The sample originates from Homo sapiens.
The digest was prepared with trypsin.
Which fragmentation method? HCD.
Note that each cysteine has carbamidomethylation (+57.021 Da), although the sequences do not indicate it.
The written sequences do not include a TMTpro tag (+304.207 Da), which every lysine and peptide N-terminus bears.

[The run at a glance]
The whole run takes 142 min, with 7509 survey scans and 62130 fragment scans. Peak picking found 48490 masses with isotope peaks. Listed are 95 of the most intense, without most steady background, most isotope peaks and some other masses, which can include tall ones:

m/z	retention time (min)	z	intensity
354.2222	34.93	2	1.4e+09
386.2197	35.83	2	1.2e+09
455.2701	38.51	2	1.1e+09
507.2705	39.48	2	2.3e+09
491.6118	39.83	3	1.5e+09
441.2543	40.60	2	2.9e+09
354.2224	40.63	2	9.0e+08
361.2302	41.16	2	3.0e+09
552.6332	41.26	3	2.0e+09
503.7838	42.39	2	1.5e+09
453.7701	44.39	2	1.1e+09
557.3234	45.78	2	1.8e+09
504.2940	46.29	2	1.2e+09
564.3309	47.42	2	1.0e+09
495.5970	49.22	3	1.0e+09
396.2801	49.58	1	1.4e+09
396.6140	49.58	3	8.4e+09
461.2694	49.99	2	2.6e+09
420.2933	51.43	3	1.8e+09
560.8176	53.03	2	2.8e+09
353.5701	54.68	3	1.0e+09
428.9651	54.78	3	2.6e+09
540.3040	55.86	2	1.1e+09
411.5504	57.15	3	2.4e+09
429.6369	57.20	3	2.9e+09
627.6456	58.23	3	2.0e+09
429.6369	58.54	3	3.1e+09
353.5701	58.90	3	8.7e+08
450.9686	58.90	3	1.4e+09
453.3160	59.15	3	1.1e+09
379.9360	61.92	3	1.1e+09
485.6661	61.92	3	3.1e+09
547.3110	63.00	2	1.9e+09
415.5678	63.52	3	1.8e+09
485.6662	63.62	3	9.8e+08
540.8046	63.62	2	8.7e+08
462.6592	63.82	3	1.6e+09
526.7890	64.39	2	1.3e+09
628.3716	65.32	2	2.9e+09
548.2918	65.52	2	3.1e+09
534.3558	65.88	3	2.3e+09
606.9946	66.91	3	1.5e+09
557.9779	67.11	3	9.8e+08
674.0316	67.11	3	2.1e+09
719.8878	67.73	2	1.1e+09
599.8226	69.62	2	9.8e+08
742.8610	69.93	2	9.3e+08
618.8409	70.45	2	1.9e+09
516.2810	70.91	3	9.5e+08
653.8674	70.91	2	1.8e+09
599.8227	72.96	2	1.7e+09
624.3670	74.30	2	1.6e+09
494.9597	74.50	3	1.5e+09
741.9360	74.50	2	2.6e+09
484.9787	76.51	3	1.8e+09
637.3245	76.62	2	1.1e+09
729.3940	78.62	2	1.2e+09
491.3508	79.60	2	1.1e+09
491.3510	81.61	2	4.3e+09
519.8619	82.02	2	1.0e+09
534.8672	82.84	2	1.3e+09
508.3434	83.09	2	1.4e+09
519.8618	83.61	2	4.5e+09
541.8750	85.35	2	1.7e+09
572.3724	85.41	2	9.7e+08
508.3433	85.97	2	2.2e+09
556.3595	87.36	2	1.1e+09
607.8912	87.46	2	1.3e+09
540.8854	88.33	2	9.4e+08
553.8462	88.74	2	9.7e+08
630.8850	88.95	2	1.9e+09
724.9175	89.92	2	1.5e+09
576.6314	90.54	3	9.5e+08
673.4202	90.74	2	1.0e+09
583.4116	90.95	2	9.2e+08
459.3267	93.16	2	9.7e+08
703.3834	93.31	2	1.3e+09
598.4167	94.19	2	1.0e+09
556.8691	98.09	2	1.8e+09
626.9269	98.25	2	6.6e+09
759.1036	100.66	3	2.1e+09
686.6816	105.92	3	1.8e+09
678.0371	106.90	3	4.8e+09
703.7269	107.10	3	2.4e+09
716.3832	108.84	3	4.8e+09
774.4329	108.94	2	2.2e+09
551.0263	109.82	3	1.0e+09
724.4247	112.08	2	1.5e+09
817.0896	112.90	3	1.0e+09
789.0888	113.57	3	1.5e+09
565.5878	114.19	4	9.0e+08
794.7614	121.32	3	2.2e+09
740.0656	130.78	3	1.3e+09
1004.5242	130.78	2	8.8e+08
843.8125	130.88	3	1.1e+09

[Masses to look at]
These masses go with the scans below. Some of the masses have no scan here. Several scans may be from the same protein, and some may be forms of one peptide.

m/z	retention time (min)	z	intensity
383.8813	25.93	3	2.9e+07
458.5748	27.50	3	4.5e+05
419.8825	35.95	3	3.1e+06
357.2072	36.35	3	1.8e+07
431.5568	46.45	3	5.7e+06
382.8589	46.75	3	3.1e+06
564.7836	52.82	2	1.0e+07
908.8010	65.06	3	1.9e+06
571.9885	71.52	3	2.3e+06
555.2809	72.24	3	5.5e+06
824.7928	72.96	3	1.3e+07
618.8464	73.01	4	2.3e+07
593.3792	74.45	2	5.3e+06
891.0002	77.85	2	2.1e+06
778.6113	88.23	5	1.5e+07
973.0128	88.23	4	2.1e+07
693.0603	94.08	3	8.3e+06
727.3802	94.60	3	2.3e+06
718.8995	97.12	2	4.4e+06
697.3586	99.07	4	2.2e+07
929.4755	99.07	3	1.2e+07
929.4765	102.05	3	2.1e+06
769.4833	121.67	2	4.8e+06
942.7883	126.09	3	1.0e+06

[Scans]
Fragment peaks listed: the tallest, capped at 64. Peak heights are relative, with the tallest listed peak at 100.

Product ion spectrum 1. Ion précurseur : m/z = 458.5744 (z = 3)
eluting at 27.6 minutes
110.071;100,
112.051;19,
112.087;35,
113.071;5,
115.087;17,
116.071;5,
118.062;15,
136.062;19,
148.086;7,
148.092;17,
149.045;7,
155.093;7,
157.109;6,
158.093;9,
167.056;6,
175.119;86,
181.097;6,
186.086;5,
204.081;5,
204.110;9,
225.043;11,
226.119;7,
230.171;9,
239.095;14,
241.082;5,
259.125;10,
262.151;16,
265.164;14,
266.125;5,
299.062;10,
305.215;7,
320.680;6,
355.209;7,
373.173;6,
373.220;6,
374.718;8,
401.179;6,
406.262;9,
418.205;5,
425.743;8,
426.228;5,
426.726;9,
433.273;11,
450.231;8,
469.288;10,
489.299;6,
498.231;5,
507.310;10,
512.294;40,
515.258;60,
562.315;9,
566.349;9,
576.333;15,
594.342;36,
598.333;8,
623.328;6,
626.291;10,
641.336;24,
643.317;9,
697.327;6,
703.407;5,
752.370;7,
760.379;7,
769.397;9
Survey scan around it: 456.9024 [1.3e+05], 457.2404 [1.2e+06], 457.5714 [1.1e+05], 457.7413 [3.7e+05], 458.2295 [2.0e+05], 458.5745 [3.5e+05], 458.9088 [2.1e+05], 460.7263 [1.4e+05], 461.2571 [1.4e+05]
Rank 1: TTSHQPQDR
How sure: high
Source protein: Equilibrative nucleoside transporter 1 (SLC29A1, Q99808)
Ions assigned: 110.07 -> imm(H); 112.09 -> imm(R-NH3); 157.11 -> y1-H2O+; 158.09 -> y1-NH3+; 175.12 -> y1+; 226.12 -> int(QP); 266.13 -> int(HQ); 305.22 -> intact tag; 401.18 -> y3-NH3+; 406.26 -> b1+; 418.21 -> y3+; 489.30 -> b2-H2O+; 498.23 -> y4-NH3+; 507.31 -> b2+; 515.26 -> y4+; 566.35 -> a3+; 576.33 -> b3-H2O+; 594.34 -> b3+; 626.29 -> y5-NH3+; 643.32 -> y5+

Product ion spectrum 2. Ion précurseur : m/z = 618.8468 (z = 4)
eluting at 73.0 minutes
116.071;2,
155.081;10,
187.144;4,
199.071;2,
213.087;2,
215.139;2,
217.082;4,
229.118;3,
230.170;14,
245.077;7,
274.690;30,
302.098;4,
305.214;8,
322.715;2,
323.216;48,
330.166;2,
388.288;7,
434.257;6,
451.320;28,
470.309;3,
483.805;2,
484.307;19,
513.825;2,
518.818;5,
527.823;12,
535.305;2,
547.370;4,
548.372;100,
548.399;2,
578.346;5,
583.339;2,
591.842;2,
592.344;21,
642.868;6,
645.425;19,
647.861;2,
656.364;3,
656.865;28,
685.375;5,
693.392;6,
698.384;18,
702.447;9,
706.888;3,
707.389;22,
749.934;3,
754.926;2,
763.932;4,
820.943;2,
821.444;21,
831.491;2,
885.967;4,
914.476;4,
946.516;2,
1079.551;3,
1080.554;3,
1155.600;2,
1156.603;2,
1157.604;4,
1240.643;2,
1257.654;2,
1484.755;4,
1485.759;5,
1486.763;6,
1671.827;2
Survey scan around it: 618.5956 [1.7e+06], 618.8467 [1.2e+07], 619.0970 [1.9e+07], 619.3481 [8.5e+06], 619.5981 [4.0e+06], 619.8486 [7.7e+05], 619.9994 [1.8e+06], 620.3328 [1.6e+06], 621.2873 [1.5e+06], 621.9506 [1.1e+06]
Rank 1: ETKSEETLDEGPPK
How sure: high
Source protein: Peptidyl-prolyl cis-trans isomerase FKBP3 (FKBP3, Q00688)
Ions assigned: 155.08 -> int(GP); 187.14 -> int(TL-CO); 199.07 -> int(SE-H2O); 215.14 -> int(TL); 217.08 -> int(SE); 229.12 -> int(LD); 245.08 -> int(DE); 274.69 -> y2++; 302.10 -> int(DEG); 305.21 -> intact tag; 323.22 -> y3++; 330.17 -> int(TLD); 434.26 -> b1+; 451.32 -> y1+; 484.31 -> b3++; 518.82 -> b4-H2O++; 527.82 -> b4++; 535.31 -> b2+; 548.37 -> y2+; 583.34 -> b5-H2O++; 592.34 -> b5++; 645.43 -> y3+; 647.86 -> b6-H2O++; 656.87 -> b6++; 698.38 -> b7-H2O++; 702.45 -> y4+; 707.39 -> b7++; 754.93 -> b8-H2O++; 763.93 -> b8++; 821.44 -> b9++; 831.49 -> y5+; 885.97 -> b10++; 914.48 -> b11++; 946.52 -> y6+

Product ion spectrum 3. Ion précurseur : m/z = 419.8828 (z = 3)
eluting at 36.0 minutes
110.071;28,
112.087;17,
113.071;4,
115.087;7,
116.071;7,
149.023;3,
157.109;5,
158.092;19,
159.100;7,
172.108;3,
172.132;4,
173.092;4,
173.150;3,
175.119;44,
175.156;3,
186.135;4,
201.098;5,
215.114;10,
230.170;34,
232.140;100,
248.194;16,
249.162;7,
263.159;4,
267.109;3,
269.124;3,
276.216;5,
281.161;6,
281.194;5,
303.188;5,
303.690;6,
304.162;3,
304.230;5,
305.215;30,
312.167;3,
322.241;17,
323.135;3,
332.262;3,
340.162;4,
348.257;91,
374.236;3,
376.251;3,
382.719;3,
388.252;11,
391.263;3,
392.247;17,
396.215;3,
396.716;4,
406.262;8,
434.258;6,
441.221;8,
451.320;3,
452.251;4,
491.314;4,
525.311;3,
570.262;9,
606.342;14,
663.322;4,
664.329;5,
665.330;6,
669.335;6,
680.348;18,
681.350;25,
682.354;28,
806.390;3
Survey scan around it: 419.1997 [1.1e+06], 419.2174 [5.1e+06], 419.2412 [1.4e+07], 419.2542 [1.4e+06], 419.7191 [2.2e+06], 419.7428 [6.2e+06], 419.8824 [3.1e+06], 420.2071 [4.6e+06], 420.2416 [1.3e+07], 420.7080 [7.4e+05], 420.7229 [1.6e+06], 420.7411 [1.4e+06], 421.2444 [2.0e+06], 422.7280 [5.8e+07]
Rank 1: M[Oxidation]HVEHER
How sure: high
Source protein: Scaffold attachment factor B1 (SAFB, Q15424)
Ions assigned: 110.07 -> imm(H); 112.09 -> imm(R-NH3); 157.11 -> y1-H2O+; 158.09 -> y1-NH3+; 175.12 -> y1+; 304.16 -> y2+; 305.22 -> intact tag; 441.22 -> y3+; 452.25 -> b1+; 525.31 -> b2-CH4SO+; 570.26 -> y4+; 669.34 -> y5+; 806.39 -> y6+

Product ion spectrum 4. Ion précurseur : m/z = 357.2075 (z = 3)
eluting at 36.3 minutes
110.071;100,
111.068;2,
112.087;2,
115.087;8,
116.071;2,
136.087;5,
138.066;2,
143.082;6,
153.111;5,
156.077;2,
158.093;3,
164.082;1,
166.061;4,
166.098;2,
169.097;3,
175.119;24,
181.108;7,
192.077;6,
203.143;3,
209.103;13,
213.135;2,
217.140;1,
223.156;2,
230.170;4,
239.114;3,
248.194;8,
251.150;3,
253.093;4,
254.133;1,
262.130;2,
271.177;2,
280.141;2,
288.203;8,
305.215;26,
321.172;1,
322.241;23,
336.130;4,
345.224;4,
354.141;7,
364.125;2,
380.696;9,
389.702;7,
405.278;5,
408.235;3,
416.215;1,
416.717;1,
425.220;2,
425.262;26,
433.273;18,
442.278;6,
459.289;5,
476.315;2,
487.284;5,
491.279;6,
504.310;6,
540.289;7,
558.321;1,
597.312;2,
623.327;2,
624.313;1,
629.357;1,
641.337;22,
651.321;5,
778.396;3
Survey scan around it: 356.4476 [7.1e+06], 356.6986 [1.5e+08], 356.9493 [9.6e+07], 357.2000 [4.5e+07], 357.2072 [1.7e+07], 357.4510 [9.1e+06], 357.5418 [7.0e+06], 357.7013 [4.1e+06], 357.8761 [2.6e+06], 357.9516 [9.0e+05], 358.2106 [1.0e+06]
Rank 1: ADHPAVR
How sure: fairly high
Source protein: CGG triplet repeat-binding protein 1 (CGGBP1, Q9UFW8)
Ions assigned: 110.07 -> imm(H); 112.09 -> imm(R-NH3); 158.09 -> y1-NH3+; 175.12 -> y1+; 305.22 -> intact tag; 345.22 -> y3+; 442.28 -> y4+; 491.28 -> b2+
Looks chimeric with: QAAAHTDHLR [z=4] - 288.20 -> y2+; 425.26 -> y3+; 504.31 -> b2+; 540.29 -> y4+; 641.34 -> y5+; 778.40 -> y6+

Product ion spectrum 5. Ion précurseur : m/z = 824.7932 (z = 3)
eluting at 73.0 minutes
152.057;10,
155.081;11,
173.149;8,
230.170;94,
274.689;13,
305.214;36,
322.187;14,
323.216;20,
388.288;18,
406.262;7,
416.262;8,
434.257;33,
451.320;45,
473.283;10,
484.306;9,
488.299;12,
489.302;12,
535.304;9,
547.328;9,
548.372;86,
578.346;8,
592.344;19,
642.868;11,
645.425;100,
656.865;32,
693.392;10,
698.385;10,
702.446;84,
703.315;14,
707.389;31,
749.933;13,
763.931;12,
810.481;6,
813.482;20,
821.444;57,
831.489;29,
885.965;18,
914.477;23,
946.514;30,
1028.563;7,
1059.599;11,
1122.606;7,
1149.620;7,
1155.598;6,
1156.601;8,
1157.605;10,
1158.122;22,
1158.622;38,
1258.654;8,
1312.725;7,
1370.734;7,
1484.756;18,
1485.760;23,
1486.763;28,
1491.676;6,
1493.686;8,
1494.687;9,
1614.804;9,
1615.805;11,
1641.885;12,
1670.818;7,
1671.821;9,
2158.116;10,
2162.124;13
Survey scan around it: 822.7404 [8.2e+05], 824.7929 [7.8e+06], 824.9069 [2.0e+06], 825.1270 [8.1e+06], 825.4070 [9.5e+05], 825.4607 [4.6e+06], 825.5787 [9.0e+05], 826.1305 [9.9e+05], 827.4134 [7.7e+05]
The same neutral mass as scan 2, at another charge and at about the same time. Shared peaks include that scan's y1+, y2+, y2++, y3+, y3++, y4+, y5+ and y6+.
Rank 1: ETKSEETLDEGPPK
How sure: high
Source protein: Peptidyl-prolyl cis-trans isomerase FKBP3 (FKBP3, Q00688)
Ions assigned: 155.08 -> int(GP); 274.69 -> y2++; 305.21 -> intact tag; 323.22 -> y3++; 406.26 -> a1+; 434.26 -> b1+; 451.32 -> y1+; 484.31 -> b3++; 535.30 -> b2+; 548.37 -> y2+; 592.34 -> b5++; 645.43 -> y3+; 656.87 -> b6++; 698.39 -> b7-H2O++; 702.45 -> y4+; 707.39 -> b7++; 763.93 -> b8++; 813.48 -> y5-H2O+; 821.44 -> b9++; 831.49 -> y5+; 885.97 -> b10++; 914.48 -> b11++; 946.51 -> y6+; 1059.60 -> y7+; 1312.73 -> b6+; 1641.89 -> b9+

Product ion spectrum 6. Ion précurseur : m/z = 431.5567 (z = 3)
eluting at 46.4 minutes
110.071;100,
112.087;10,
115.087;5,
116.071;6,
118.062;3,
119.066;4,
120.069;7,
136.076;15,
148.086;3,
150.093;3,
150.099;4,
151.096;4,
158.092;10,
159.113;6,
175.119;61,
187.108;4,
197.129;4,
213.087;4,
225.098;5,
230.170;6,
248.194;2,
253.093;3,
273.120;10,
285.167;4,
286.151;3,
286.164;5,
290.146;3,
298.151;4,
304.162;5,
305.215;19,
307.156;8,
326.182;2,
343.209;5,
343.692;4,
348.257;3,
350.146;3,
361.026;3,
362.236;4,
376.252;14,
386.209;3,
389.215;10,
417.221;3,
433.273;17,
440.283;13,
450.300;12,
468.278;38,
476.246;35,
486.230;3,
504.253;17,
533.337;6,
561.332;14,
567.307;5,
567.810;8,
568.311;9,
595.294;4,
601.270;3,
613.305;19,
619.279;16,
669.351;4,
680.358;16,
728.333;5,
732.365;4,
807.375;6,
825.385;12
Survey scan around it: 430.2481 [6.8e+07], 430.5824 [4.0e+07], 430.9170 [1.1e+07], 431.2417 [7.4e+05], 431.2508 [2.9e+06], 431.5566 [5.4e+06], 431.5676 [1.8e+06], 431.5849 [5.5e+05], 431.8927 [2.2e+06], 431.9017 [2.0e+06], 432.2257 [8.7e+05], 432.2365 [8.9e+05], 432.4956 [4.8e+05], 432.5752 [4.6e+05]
Rank 1: YPDHSVDR
How sure: high
Source protein: Scaffold attachment factor B1 (SAFB, Q15424)
Ions assigned: 110.07 -> imm(H); 112.09 -> imm(R-NH3); 136.08 -> imm(Y); 158.09 -> y1-NH3+; 159.11 -> int(SV-CO); 175.12 -> y1+; 187.11 -> int(SV); 213.09 -> int(PD); 225.10 -> int(HS); 253.09 -> int(DH); 273.12 -> y2-NH3+; 290.15 -> y2+; 298.15 -> y5-H2O++; 305.22 -> intact tag; 307.16 -> y5++; 350.15 -> int(PDH); 389.22 -> y3+; 440.28 -> a1+; 468.28 -> b1+; 476.25 -> y4+; 595.29 -> y5-H2O+; 613.31 -> y5+; 680.36 -> b3+; 728.33 -> y6+; 807.38 -> y7-H2O+; 825.39 -> y7+
Looks chimeric with: AGQLDSNQR [z=3] - 417.22 -> y3+; 433.27 -> b2+; 504.25 -> y4+; 561.33 -> b3+; 619.28 -> y5+; 732.37 -> y6+

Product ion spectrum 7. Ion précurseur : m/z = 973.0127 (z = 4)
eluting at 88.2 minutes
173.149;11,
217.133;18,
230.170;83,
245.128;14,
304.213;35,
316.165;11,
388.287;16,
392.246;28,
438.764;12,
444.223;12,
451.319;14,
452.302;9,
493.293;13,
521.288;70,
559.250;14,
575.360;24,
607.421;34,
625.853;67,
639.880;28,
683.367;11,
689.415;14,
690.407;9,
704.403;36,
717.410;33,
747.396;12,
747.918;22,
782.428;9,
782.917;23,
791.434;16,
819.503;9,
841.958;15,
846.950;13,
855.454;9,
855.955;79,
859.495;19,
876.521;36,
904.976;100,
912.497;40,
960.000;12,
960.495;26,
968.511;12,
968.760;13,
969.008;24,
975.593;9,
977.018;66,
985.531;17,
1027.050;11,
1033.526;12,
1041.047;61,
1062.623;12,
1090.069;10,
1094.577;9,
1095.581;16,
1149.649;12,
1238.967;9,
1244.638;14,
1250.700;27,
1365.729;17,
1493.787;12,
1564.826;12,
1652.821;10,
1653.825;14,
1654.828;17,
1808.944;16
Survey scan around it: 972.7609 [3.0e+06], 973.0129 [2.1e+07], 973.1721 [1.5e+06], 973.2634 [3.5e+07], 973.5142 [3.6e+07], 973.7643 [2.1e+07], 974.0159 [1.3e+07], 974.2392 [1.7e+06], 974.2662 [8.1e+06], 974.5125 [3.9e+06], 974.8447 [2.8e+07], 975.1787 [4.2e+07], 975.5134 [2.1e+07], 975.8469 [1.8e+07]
Rank 1: SEPVKEESSELEQPFAQDTSSVGPDRK
How sure: high
Source protein: Scaffold attachment factor B1 (SAFB, Q15424) (or a close relative)
Ions assigned: 217.13 -> int(PF-CO); 245.13 -> int(PF); 304.21 -> y2++; 316.17 -> int(PFA); 392.25 -> b1+; 438.76 -> y5++; 444.22 -> int(QPFA); 451.32 -> y1+; 493.29 -> a2+; 521.29 -> b2+; 559.25 -> int(PFAQD); 575.36 -> b5++; 607.42 -> y2+; 625.85 -> y9++; 639.88 -> b6++; 683.37 -> y10++; 689.42 -> a4+; 704.40 -> b7++; 717.41 -> b4+; 747.40 -> y11++; 747.92 -> b8++; 782.43 -> b9-H2O++; 782.92 -> y12++; 791.43 -> b9++; 819.50 -> y4+; 846.95 -> b10-H2O++; 855.96 -> b10++; 859.50 -> y5-NH3+; 876.52 -> y5+; 904.98 -> y14++; 912.50 -> b11++; 960.00 -> y15-H2O++; 960.50 -> y15-NH3++; 968.51 -> precursor-H2O++++; 968.76 -> precursor-NH3++++; 969.01 -> y15++; 975.59 -> y6+; 977.02 -> b12++; 1033.53 -> y16++; 1041.05 -> b13++; 1062.62 -> y7+; 1090.07 -> y17++; 1149.65 -> y8+; 1250.70 -> y9+; 1365.73 -> y10+; 1493.79 -> y11+; 1564.83 -> y12+; 1808.94 -> y14+

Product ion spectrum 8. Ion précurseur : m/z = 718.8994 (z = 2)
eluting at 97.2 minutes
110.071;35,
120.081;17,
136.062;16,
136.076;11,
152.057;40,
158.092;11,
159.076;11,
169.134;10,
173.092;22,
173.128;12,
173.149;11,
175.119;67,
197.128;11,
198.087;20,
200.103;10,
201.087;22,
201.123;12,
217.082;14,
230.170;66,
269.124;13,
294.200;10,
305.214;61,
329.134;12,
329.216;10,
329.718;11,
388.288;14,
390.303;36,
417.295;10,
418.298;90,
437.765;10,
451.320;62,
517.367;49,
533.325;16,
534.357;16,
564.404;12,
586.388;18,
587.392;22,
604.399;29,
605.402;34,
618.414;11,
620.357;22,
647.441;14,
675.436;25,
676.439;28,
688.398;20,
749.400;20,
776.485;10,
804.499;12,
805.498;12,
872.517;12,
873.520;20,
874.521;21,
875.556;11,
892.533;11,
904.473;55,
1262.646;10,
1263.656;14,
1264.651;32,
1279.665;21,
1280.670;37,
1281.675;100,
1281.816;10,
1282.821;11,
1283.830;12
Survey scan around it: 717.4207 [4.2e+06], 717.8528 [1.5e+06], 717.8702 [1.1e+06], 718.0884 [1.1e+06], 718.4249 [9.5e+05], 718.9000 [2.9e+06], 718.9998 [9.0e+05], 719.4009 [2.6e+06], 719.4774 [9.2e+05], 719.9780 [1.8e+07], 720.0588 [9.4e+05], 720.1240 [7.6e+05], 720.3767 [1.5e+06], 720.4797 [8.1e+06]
Rank 1: LDSELSALER
How sure: high
Source protein: RB1-inducible coiled-coil protein 1 (RB1CC1, Q8TDY2)
Ions assigned: 158.09 -> y1-NH3+; 175.12 -> y1+; 305.21 -> intact tag; 390.30 -> a1+; 418.30 -> b1+; 533.33 -> b2+; 620.36 -> b3+; 688.40 -> y6+; 749.40 -> b4+; 904.47 -> y8+

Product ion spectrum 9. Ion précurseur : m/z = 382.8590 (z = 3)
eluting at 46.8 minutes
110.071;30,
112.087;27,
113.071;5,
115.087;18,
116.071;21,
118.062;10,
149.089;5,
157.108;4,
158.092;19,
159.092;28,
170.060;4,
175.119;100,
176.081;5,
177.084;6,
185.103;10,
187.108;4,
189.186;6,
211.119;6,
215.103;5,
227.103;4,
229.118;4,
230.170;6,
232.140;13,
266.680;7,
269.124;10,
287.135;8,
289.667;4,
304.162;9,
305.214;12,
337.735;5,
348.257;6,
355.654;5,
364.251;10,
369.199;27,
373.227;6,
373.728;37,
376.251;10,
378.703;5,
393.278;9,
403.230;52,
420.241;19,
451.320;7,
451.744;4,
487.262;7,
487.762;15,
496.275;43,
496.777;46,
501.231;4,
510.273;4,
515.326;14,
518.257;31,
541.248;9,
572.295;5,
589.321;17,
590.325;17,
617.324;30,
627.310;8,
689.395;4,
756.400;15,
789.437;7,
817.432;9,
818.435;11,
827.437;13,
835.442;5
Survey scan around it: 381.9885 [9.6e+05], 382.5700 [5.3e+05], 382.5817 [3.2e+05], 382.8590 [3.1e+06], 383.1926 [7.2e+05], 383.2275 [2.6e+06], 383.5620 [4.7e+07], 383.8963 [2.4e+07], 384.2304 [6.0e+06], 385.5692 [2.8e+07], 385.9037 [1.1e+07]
Rank 1: DWGDHGR
How sure: high
Source protein: Scaffold attachment factor B1 (SAFB, Q15424)
Ions assigned: 110.07 -> imm(H); 112.09 -> imm(R-NH3); 157.11 -> y1-H2O+; 158.09 -> y1-NH3+; 159.09 -> imm(W); 175.12 -> y1+; 185.10 -> y3++; 232.14 -> y2+; 305.21 -> intact tag; 355.65 -> y6-NH3++; 369.20 -> y3+; 420.24 -> b1+; 541.25 -> y5+

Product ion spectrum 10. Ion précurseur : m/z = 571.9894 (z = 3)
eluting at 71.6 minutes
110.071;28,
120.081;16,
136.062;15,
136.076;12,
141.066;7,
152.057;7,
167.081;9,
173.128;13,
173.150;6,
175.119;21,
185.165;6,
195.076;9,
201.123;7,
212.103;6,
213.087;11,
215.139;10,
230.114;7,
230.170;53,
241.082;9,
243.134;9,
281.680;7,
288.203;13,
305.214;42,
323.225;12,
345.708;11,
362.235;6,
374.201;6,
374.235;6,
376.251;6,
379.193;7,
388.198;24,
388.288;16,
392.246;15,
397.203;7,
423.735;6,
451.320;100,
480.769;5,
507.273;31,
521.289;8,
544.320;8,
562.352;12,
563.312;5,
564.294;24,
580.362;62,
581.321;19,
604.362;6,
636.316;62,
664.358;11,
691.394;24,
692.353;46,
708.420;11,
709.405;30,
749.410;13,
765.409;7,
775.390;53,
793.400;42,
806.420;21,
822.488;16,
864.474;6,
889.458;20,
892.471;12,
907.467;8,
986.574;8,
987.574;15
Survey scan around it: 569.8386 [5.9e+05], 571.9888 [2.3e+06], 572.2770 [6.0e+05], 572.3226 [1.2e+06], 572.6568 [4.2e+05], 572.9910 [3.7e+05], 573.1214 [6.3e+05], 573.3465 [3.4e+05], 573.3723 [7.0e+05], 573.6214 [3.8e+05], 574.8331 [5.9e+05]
Rank 1: SN[Deamidated]GQTVIEEK
How sure: high
Source protein: Isoform 1 of Rho guanine nucleotide exchange factor 7 (ARHGEF7, Q14155-1) (or a close relative)
Ions assigned: 173.13 -> int(TV-CO); 201.12 -> int(TV); 212.10 -> int(QT-H2O); 215.14 -> int(IE-CO); 230.11 -> int(QT); 243.13 -> int(IE); 281.68 -> y2-H2O++; 305.21 -> intact tag; 392.25 -> b1+; 451.32 -> y1+; 507.27 -> b2+; 562.35 -> y2-H2O+; 564.29 -> b3+; 580.36 -> y2+; 664.36 -> a4+; 691.39 -> y3-H2O+; 692.35 -> b4+; 709.41 -> y3+; 765.41 -> a5+; 775.39 -> b5-H2O+; 793.40 -> b5+; 822.49 -> y4+; 864.47 -> a6+; 892.47 -> b6+

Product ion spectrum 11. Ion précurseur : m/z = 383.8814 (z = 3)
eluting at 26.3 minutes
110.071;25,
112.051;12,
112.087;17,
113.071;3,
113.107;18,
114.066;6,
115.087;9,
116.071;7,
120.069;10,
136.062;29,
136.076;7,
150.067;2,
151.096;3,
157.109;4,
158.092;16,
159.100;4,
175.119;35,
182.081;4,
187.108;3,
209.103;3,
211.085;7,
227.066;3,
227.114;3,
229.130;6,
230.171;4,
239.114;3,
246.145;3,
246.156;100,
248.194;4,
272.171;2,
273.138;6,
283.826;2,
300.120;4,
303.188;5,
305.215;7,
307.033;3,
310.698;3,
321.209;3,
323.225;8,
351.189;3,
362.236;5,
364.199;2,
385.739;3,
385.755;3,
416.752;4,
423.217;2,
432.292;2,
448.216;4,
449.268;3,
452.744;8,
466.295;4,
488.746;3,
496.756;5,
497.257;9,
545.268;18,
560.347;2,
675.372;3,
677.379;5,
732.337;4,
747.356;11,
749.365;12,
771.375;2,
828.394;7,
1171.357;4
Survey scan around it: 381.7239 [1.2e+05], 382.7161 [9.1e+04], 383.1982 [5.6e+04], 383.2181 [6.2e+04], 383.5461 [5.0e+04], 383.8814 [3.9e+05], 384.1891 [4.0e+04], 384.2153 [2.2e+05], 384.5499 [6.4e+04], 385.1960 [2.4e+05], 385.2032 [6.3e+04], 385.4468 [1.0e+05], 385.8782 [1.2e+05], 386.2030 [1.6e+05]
Rank 1: GSRPSDAR
How sure: high
Source protein: Scaffold attachment factor B1 (SAFB, Q15424)
Ions assigned: 112.09 -> imm(R-NH3); 157.11 -> y1-H2O+; 158.09 -> y1-NH3+; 175.12 -> y1+; 229.13 -> y2-NH3+; 246.16 -> y2+; 273.14 -> y5++; 300.12 -> int(PSD); 303.19 -> b3++; 305.22 -> intact tag; 351.19 -> y6++; 362.24 -> b1+; 448.22 -> y4+; 449.27 -> b2+; 452.74 -> b6++; 545.27 -> y5+; 771.38 -> y7-NH3+

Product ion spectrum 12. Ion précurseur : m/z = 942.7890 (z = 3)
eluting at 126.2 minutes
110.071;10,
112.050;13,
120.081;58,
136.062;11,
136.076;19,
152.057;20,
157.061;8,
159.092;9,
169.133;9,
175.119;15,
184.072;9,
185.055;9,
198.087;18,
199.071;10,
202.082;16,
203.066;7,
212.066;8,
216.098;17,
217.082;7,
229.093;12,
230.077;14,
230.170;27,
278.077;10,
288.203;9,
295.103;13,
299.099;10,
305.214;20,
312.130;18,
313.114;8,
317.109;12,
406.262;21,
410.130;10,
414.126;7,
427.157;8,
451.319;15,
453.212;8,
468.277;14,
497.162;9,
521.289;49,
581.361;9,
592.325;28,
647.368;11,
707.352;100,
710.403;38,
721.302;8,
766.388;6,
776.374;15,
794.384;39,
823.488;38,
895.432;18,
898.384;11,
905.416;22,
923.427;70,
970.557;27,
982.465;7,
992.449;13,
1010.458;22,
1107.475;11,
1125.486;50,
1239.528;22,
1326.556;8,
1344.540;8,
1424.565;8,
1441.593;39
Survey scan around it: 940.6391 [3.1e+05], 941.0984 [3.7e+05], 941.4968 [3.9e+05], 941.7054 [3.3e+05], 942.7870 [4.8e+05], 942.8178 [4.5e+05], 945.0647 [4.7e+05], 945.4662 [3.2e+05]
Rank 1: YIELFLNSTPGGGSGMGGSGMGGYGR
How sure: fairly high
Source protein: Heterogeneous nuclear ribonucleoprotein H3 (HNRNPH3, P31942)
Ions assigned: 120.08 -> imm(F); 136.08 -> imm(Y); 175.12 -> y1+; 184.07 -> int(GGS-H2O); 202.08 -> int(GGS); 305.21 -> intact tag; 312.13 -> y6-NH3++; 468.28 -> b1+; 581.36 -> b2+; 710.40 -> b3+; 721.30 -> y17++; 823.49 -> b4+; 898.38 -> y10+; 970.56 -> b5+; 1344.54 -> y16+; 1424.57 -> y17-NH3+; 1441.59 -> y17+

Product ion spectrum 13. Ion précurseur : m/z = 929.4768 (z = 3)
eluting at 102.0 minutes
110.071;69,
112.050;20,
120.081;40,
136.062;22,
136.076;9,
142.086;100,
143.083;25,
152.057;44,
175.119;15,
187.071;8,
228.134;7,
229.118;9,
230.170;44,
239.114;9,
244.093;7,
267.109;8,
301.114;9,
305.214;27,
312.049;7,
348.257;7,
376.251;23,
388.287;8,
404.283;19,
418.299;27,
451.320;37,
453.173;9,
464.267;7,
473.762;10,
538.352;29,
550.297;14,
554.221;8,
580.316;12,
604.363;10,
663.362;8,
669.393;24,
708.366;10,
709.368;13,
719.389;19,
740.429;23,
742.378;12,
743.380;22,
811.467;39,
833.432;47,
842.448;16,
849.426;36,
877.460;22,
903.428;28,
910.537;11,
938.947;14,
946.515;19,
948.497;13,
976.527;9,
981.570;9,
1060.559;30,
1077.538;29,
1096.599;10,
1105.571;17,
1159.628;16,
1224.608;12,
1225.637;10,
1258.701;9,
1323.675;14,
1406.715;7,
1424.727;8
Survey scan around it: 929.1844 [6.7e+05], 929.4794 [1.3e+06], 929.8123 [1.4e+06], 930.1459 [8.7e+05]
Rank 1: ATGEADVEFVTHEDAVAAMSK
How sure: high
Source protein: Heterogeneous nuclear ribonucleoprotein H3 (HNRNPH3, P31942)
Ions assigned: 110.07 -> imm(H); 120.08 -> imm(F); 305.21 -> intact tag; 348.26 -> a1+; 376.25 -> b1+; 451.32 -> y1+; 453.17 -> int(HEDA); 538.35 -> y2+; 663.36 -> b4+; 669.39 -> y3+; 740.43 -> y4+; 811.47 -> y5+; 849.43 -> b6+; 903.43 -> b14++; 910.54 -> y6+; 938.95 -> b15++; 948.50 -> b7+; 981.57 -> y7+; 1077.54 -> b8+; 1096.60 -> y8+; 1224.61 -> b9+; 1225.64 -> y9+; 1323.68 -> b10+; 1406.72 -> b11-H2O+; 1424.73 -> b11+

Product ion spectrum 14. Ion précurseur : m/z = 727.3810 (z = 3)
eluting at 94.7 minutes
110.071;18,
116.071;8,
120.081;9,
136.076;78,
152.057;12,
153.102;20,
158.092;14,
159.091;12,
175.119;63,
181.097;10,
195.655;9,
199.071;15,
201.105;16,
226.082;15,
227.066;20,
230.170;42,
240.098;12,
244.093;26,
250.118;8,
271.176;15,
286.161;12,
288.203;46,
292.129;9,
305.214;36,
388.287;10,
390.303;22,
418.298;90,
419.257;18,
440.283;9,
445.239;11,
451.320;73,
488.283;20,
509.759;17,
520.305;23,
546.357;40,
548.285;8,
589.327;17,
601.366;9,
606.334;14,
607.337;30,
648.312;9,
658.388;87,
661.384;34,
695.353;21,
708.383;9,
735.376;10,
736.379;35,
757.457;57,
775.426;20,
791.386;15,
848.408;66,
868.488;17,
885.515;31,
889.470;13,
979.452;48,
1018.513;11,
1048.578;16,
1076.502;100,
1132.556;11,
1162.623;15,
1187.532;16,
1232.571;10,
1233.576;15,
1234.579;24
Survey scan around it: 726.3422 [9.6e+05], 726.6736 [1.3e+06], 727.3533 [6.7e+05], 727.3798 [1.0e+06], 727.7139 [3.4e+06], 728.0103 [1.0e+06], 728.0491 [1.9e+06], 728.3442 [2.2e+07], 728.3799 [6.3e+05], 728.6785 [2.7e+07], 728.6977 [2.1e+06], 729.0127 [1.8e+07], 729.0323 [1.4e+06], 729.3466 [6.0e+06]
Rank 1: IQDNNENYQVGLAELR
How sure: high
Source protein: RB1-inducible coiled-coil protein 1 (RB1CC1, Q8TDY2)
Ions assigned: 136.08 -> imm(Y); 158.09 -> y1-NH3+; 175.12 -> y1+; 244.09 -> int(QD); 271.18 -> y2-NH3+; 288.20 -> y2+; 292.13 -> int(YQ); 305.21 -> intact tag; 390.30 -> a1+; 418.30 -> b1+; 488.28 -> y4+; 546.36 -> b2+; 601.37 -> y5+; 658.39 -> y6+; 661.38 -> b3+; 757.46 -> y7+; 775.43 -> b4+; 868.49 -> y8-NH3+; 885.52 -> y8+; 889.47 -> b5+; 1018.51 -> b6+; 1048.58 -> y9+; 1132.56 -> b7+; 1162.62 -> y10+
Looks chimeric with: NTSEQDQPMGGWEMIR [z=3] - 520.31 -> b2+; 548.29 -> y4+; 607.34 -> b3+; 736.38 -> b4+; 791.39 -> y6+; 848.41 -> y7+; 979.45 -> y8+; 1076.50 -> y9+

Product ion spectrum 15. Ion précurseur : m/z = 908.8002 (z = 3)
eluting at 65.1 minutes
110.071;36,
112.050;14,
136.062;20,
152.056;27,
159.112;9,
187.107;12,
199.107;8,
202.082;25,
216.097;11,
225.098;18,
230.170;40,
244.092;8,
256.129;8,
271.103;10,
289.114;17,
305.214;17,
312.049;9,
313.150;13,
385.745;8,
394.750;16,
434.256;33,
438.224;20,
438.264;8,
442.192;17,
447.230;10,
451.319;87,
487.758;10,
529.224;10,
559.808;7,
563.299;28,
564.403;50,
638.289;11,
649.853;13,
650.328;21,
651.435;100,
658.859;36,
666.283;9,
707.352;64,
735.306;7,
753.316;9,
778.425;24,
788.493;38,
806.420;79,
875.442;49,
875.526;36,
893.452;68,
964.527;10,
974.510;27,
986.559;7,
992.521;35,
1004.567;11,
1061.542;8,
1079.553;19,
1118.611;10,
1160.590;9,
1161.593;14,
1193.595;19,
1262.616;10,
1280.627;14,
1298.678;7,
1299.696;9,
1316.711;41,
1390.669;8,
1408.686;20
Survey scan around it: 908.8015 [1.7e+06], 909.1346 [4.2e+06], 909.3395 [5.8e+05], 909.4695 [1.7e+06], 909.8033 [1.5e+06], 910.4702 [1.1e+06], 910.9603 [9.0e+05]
Rank 1: EESGVSVSNSQPTNESHSIK
How sure: high
Source protein: Equilibrative nucleoside transporter 1 (SLC29A1, Q99808)
Ions assigned: 110.07 -> imm(H); 159.11 -> int(VS-CO); 187.11 -> int(VS); 199.11 -> int(PT); 202.08 -> int(SN); 216.10 -> int(SQ); 225.10 -> int(SH); 244.09 -> int(NE); 271.10 -> int(SNS-H2O); 289.11 -> int(SNS); 305.21 -> intact tag; 313.15 -> int(SQP); 385.75 -> y4-H2O++; 394.75 -> y4++; 434.26 -> b1+; 438.26 -> y5++; 442.19 -> int(PTNE); 451.32 -> y1+; 529.22 -> int(PTNES); 559.81 -> y7++; 563.30 -> b2+; 564.40 -> y2+; 649.85 -> y9-H2O++; 650.33 -> b3+; 651.44 -> y3+; 658.86 -> y9++; 666.28 -> int(PTNESH); 707.35 -> b4+; 778.43 -> a5+; 788.49 -> y4+; 806.42 -> b5+; 875.44 -> b6-H2O+; 875.53 -> y5+; 893.45 -> b6+; 964.53 -> a7+; 974.51 -> b7-H2O+; 986.56 -> y6-H2O+; 992.52 -> b7+; 1004.57 -> y6+; 1061.54 -> b8-H2O+; 1079.55 -> b8+; 1118.61 -> y7+; 1193.60 -> b9+; 1262.62 -> b10-H2O+; 1280.63 -> b10+; 1316.71 -> y9+; 1390.67 -> b11-H2O+; 1408.69 -> b11+

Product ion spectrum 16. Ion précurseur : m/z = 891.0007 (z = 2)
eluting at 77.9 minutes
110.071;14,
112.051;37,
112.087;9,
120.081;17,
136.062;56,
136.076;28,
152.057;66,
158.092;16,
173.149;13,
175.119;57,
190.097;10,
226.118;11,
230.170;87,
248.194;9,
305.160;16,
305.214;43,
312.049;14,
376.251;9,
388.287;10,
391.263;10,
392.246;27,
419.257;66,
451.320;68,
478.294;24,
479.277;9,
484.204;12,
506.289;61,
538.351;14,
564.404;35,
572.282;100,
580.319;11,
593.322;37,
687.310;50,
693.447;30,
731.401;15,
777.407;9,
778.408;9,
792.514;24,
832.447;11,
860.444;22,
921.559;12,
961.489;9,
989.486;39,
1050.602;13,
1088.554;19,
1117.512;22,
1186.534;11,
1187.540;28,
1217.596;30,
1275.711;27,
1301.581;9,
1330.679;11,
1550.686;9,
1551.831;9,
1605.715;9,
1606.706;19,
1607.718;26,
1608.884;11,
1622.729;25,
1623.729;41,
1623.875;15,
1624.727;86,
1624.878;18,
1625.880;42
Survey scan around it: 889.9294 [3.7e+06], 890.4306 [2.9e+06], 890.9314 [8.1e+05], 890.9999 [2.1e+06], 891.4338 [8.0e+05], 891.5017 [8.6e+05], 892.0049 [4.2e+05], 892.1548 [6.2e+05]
Rank 1: NSPQEEVELK
How sure: high
Source protein: BAG family molecular chaperone regulator 1 (BAG1, Q99933)
Ions assigned: 305.21 -> intact tag; 391.26 -> a1+; 419.26 -> b1+; 451.32 -> y1+; 478.29 -> a2+; 484.20 -> int(PQEE); 506.29 -> b2+; 564.40 -> y2+; 693.45 -> y3+; 731.40 -> b4+; 792.51 -> y4+; 832.45 -> a5+; 860.44 -> b5+; 921.56 -> y5+; 961.49 -> a6+; 989.49 -> b6+; 1050.60 -> y6+; 1088.55 -> b7+; 1217.60 -> b8+; 1275.71 -> y8+; 1330.68 -> b9+
Looks chimeric with: SSNPSISDDSYFR [z=2] - 175.12 -> y1+; 479.28 -> b2+; 572.28 -> y4+; 593.32 -> b3+; 687.31 -> y5+; 777.41 -> b5+; 1186.53 -> y10+

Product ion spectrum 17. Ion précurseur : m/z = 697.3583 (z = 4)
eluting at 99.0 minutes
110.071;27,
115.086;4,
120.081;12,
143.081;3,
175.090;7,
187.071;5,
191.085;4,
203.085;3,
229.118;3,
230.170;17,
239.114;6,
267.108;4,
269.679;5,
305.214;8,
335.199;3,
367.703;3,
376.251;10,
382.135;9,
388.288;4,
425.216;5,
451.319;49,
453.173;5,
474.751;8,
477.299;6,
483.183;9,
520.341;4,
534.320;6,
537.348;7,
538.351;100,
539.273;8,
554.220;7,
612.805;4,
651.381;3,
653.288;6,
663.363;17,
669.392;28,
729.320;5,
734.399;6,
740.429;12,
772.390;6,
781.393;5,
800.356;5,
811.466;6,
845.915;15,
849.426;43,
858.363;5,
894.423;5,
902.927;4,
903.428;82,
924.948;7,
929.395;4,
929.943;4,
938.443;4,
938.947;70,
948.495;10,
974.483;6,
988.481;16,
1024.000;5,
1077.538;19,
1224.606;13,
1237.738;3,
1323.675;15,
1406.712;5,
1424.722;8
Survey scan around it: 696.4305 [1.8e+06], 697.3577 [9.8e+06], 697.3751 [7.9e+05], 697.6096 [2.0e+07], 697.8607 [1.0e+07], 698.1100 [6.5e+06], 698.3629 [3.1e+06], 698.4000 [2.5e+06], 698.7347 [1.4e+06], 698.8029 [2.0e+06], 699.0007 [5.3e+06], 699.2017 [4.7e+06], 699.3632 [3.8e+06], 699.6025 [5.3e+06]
The same neutral mass as scan 13, in a different charge state, but 3 min earlier. Shared peaks include scan 13's b11+, b14++, b15++, y1+, y2+, y3+, y4+ and y5+.
Rank 1: ATGEADVEFVTHEDAVAAMSK
How sure: high
Source protein: Heterogeneous nuclear ribonucleoprotein H3 (HNRNPH3, P31942)
Ions assigned: 110.07 -> imm(H); 115.09 -> int(AA-CO); 120.08 -> imm(F); 143.08 -> int(AA); 175.09 -> int(AM-CO); 187.07 -> int(GE); 203.09 -> int(AM); 229.12 -> int(VE); 239.11 -> int(TH); 267.11 -> int(HE); 269.68 -> y2++; 305.21 -> intact tag; 335.20 -> y3++; 376.25 -> b1+; 382.14 -> int(HED); 451.32 -> y1+; 453.17 -> int(HEDA); 477.30 -> b2+; 483.18 -> int(THED); 520.34 -> y2-H2O+; 534.32 -> b3+; 538.35 -> y2+; 651.38 -> y3-H2O+; 663.36 -> b4+; 669.39 -> y3+; 734.40 -> b5+; 740.43 -> y4+; 772.39 -> b12-H2O++; 781.39 -> b12++; 811.47 -> y5+; 845.92 -> b13++; 849.43 -> b6+; 894.42 -> b14-H2O++; 903.43 -> b14++; 929.94 -> b15-H2O++; 938.95 -> b15++; 948.50 -> b7+; 988.48 -> b16++; 1024.00 -> b17++; 1077.54 -> b8+; 1224.61 -> b9+; 1323.68 -> b10+; 1406.71 -> b11-H2O+; 1424.72 -> b11+

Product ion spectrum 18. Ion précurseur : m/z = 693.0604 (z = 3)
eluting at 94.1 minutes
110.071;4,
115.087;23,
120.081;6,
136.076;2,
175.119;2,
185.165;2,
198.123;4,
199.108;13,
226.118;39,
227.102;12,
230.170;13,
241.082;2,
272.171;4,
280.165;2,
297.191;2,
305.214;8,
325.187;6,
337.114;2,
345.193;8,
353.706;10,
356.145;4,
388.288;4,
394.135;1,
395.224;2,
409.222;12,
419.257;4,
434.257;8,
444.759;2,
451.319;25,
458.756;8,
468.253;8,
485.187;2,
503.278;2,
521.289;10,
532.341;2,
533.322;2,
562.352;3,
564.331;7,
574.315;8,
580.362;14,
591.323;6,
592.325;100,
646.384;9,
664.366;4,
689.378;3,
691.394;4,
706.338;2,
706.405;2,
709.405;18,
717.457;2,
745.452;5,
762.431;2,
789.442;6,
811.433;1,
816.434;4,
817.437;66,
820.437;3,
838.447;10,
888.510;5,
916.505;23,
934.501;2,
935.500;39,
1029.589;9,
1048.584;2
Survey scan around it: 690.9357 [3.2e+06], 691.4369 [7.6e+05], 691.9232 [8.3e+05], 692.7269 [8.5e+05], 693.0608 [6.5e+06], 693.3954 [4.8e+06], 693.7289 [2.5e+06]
Rank 1: ESAPQVLLPEEEK
How sure: high
Source protein: Isoform 1 of Rho guanine nucleotide exchange factor 7 (ARHGEF7, Q14155-1) (or a close relative)
Ions assigned: 198.12 -> int(PQ-CO); 199.11 -> int(PE-CO); 226.12 -> int(PQ); 227.10 -> int(PE); 305.21 -> intact tag; 325.19 -> int(PQV); 356.15 -> int(PEE); 434.26 -> b1+; 451.32 -> y1+; 468.25 -> y5++; 485.19 -> int(PEEE); 503.28 -> b2-H2O+; 521.29 -> b2+; 562.35 -> y2-H2O+; 564.33 -> a3+; 574.32 -> b3-H2O+; 580.36 -> y2+; 592.33 -> b3+; 689.38 -> b4+; 691.39 -> y3-H2O+; 709.41 -> y3+; 789.44 -> a5+; 817.44 -> b5+; 820.44 -> y4-H2O+; 838.45 -> y4+; 888.51 -> a6+; 916.51 -> b6+; 935.50 -> y5+; 1029.59 -> b7+; 1048.58 -> y6+

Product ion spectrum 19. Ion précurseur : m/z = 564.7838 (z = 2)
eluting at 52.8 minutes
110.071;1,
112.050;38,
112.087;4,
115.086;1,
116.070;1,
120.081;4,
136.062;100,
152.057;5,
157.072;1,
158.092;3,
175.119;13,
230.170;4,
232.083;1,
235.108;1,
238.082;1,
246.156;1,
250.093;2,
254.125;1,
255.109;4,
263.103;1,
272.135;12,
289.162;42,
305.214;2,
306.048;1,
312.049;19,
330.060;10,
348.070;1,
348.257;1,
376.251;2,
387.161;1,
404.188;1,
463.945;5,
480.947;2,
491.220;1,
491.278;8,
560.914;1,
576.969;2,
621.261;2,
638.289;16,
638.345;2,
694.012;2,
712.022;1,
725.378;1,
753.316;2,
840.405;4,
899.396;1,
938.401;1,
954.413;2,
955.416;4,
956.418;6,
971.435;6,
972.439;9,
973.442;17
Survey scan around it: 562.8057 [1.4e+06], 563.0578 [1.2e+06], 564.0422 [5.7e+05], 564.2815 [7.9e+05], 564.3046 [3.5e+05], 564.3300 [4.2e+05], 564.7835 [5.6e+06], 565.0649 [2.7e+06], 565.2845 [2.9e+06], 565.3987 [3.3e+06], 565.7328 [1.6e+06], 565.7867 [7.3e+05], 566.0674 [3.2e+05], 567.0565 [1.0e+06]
Rank 1: ADFSDNR
How sure: high
Source protein: Beta-glucuronidase (GUSB, P08236)
Ions assigned: 112.09 -> imm(R-NH3); 120.08 -> imm(F); 158.09 -> y1-NH3+; 175.12 -> y1+; 272.14 -> y2-NH3+; 289.16 -> y2+; 305.21 -> intact tag; 348.26 -> a1+; 376.25 -> b1+; 387.16 -> y3-NH3+; 404.19 -> y3+; 491.22 -> y4+; 491.28 -> b2+; 621.26 -> y5-NH3+; 638.29 -> y5+; 638.35 -> b3+; 725.38 -> b4+; 753.32 -> y6+; 840.41 -> b5+

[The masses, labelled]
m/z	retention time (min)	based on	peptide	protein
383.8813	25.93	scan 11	GSRPSDAR	SAFB
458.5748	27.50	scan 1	TTSHQPQDR	SLC29A1
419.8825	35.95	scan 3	M[Oxidation]HVEHER	SAFB
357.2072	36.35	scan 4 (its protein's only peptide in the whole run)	ADHPAVR	CGGBP1 (rests on one peptide)
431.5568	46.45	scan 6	YPDHSVDR	SAFB
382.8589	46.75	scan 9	DWGDHGR	SAFB
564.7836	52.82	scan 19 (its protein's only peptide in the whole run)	ADFSDNR	GUSB (rests on one peptide)
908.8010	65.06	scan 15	EESGVSVSNSQPTNESHSIK	SLC29A1
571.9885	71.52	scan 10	SN[Deamidated]GQTVIEEK	ARHGEF7 (or a close relative)
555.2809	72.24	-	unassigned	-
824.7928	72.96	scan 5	ETKSEETLDEGPPK	FKBP3
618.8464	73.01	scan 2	ETKSEETLDEGPPK	FKBP3
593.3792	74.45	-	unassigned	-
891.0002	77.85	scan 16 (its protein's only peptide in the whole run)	NSPQEEVELK	BAG1 (rests on one peptide)
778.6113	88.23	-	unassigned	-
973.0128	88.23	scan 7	SEPVKEESSELEQPFAQDTSSVGPDRK	SAFB (or a close relative)
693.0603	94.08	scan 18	ESAPQVLLPEEEK	ARHGEF7 (or a close relative)
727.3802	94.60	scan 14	IQDNNENYQVGLAELR	RB1CC1
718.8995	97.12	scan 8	LDSELSALER	RB1CC1
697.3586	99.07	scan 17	ATGEADVEFVTHEDAVAAMSK	HNRNPH3
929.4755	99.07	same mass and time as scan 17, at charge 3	ATGEADVEFVTHEDAVAAMSK	HNRNPH3
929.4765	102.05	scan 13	ATGEADVEFVTHEDAVAAMSK	HNRNPH3
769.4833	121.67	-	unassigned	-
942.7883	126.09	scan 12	YIELFLNSTPGGGSGMGGSGMGGYGR	HNRNPH3

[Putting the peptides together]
- Scans 1 and 15: 2 peptides of Equilibrative nucleoside transporter 1 (SLC29A1, Q99808). These scans cover residues 2-10 and 264-283 of its 456 residues.
- Scans 3, 6, 7, 9 and 11: 5 peptides of Scaffold attachment factor B1 (SAFB, Q15424). These scans cover residues 227-253, 674-680, 757-764, 820-826 and 903-910 of its 915 residues. 1 of the peptides could also come from a close relative.
- Scans 8 and 14: 2 peptides of RB1-inducible coiled-coil protein 1 (RB1CC1, Q8TDY2). These scans cover residues 1111-1126 and 1183-1192 of its 1594 residues.
- Scans 10 and 18: 2 peptides of Isoform 1 of Rho guanine nucleotide exchange factor 7 (ARHGEF7, Q14155-1). These scans cover residues 559-571 and 579-588 of its 646 residues. Each could also come from a close relative.
- Scans 12, 13 and 17: 2 peptides of Heterogeneous nuclear ribonucleoprotein H3 (HNRNPH3, P31942). These scans cover residues 233-253 and 262-287 of its 346 residues.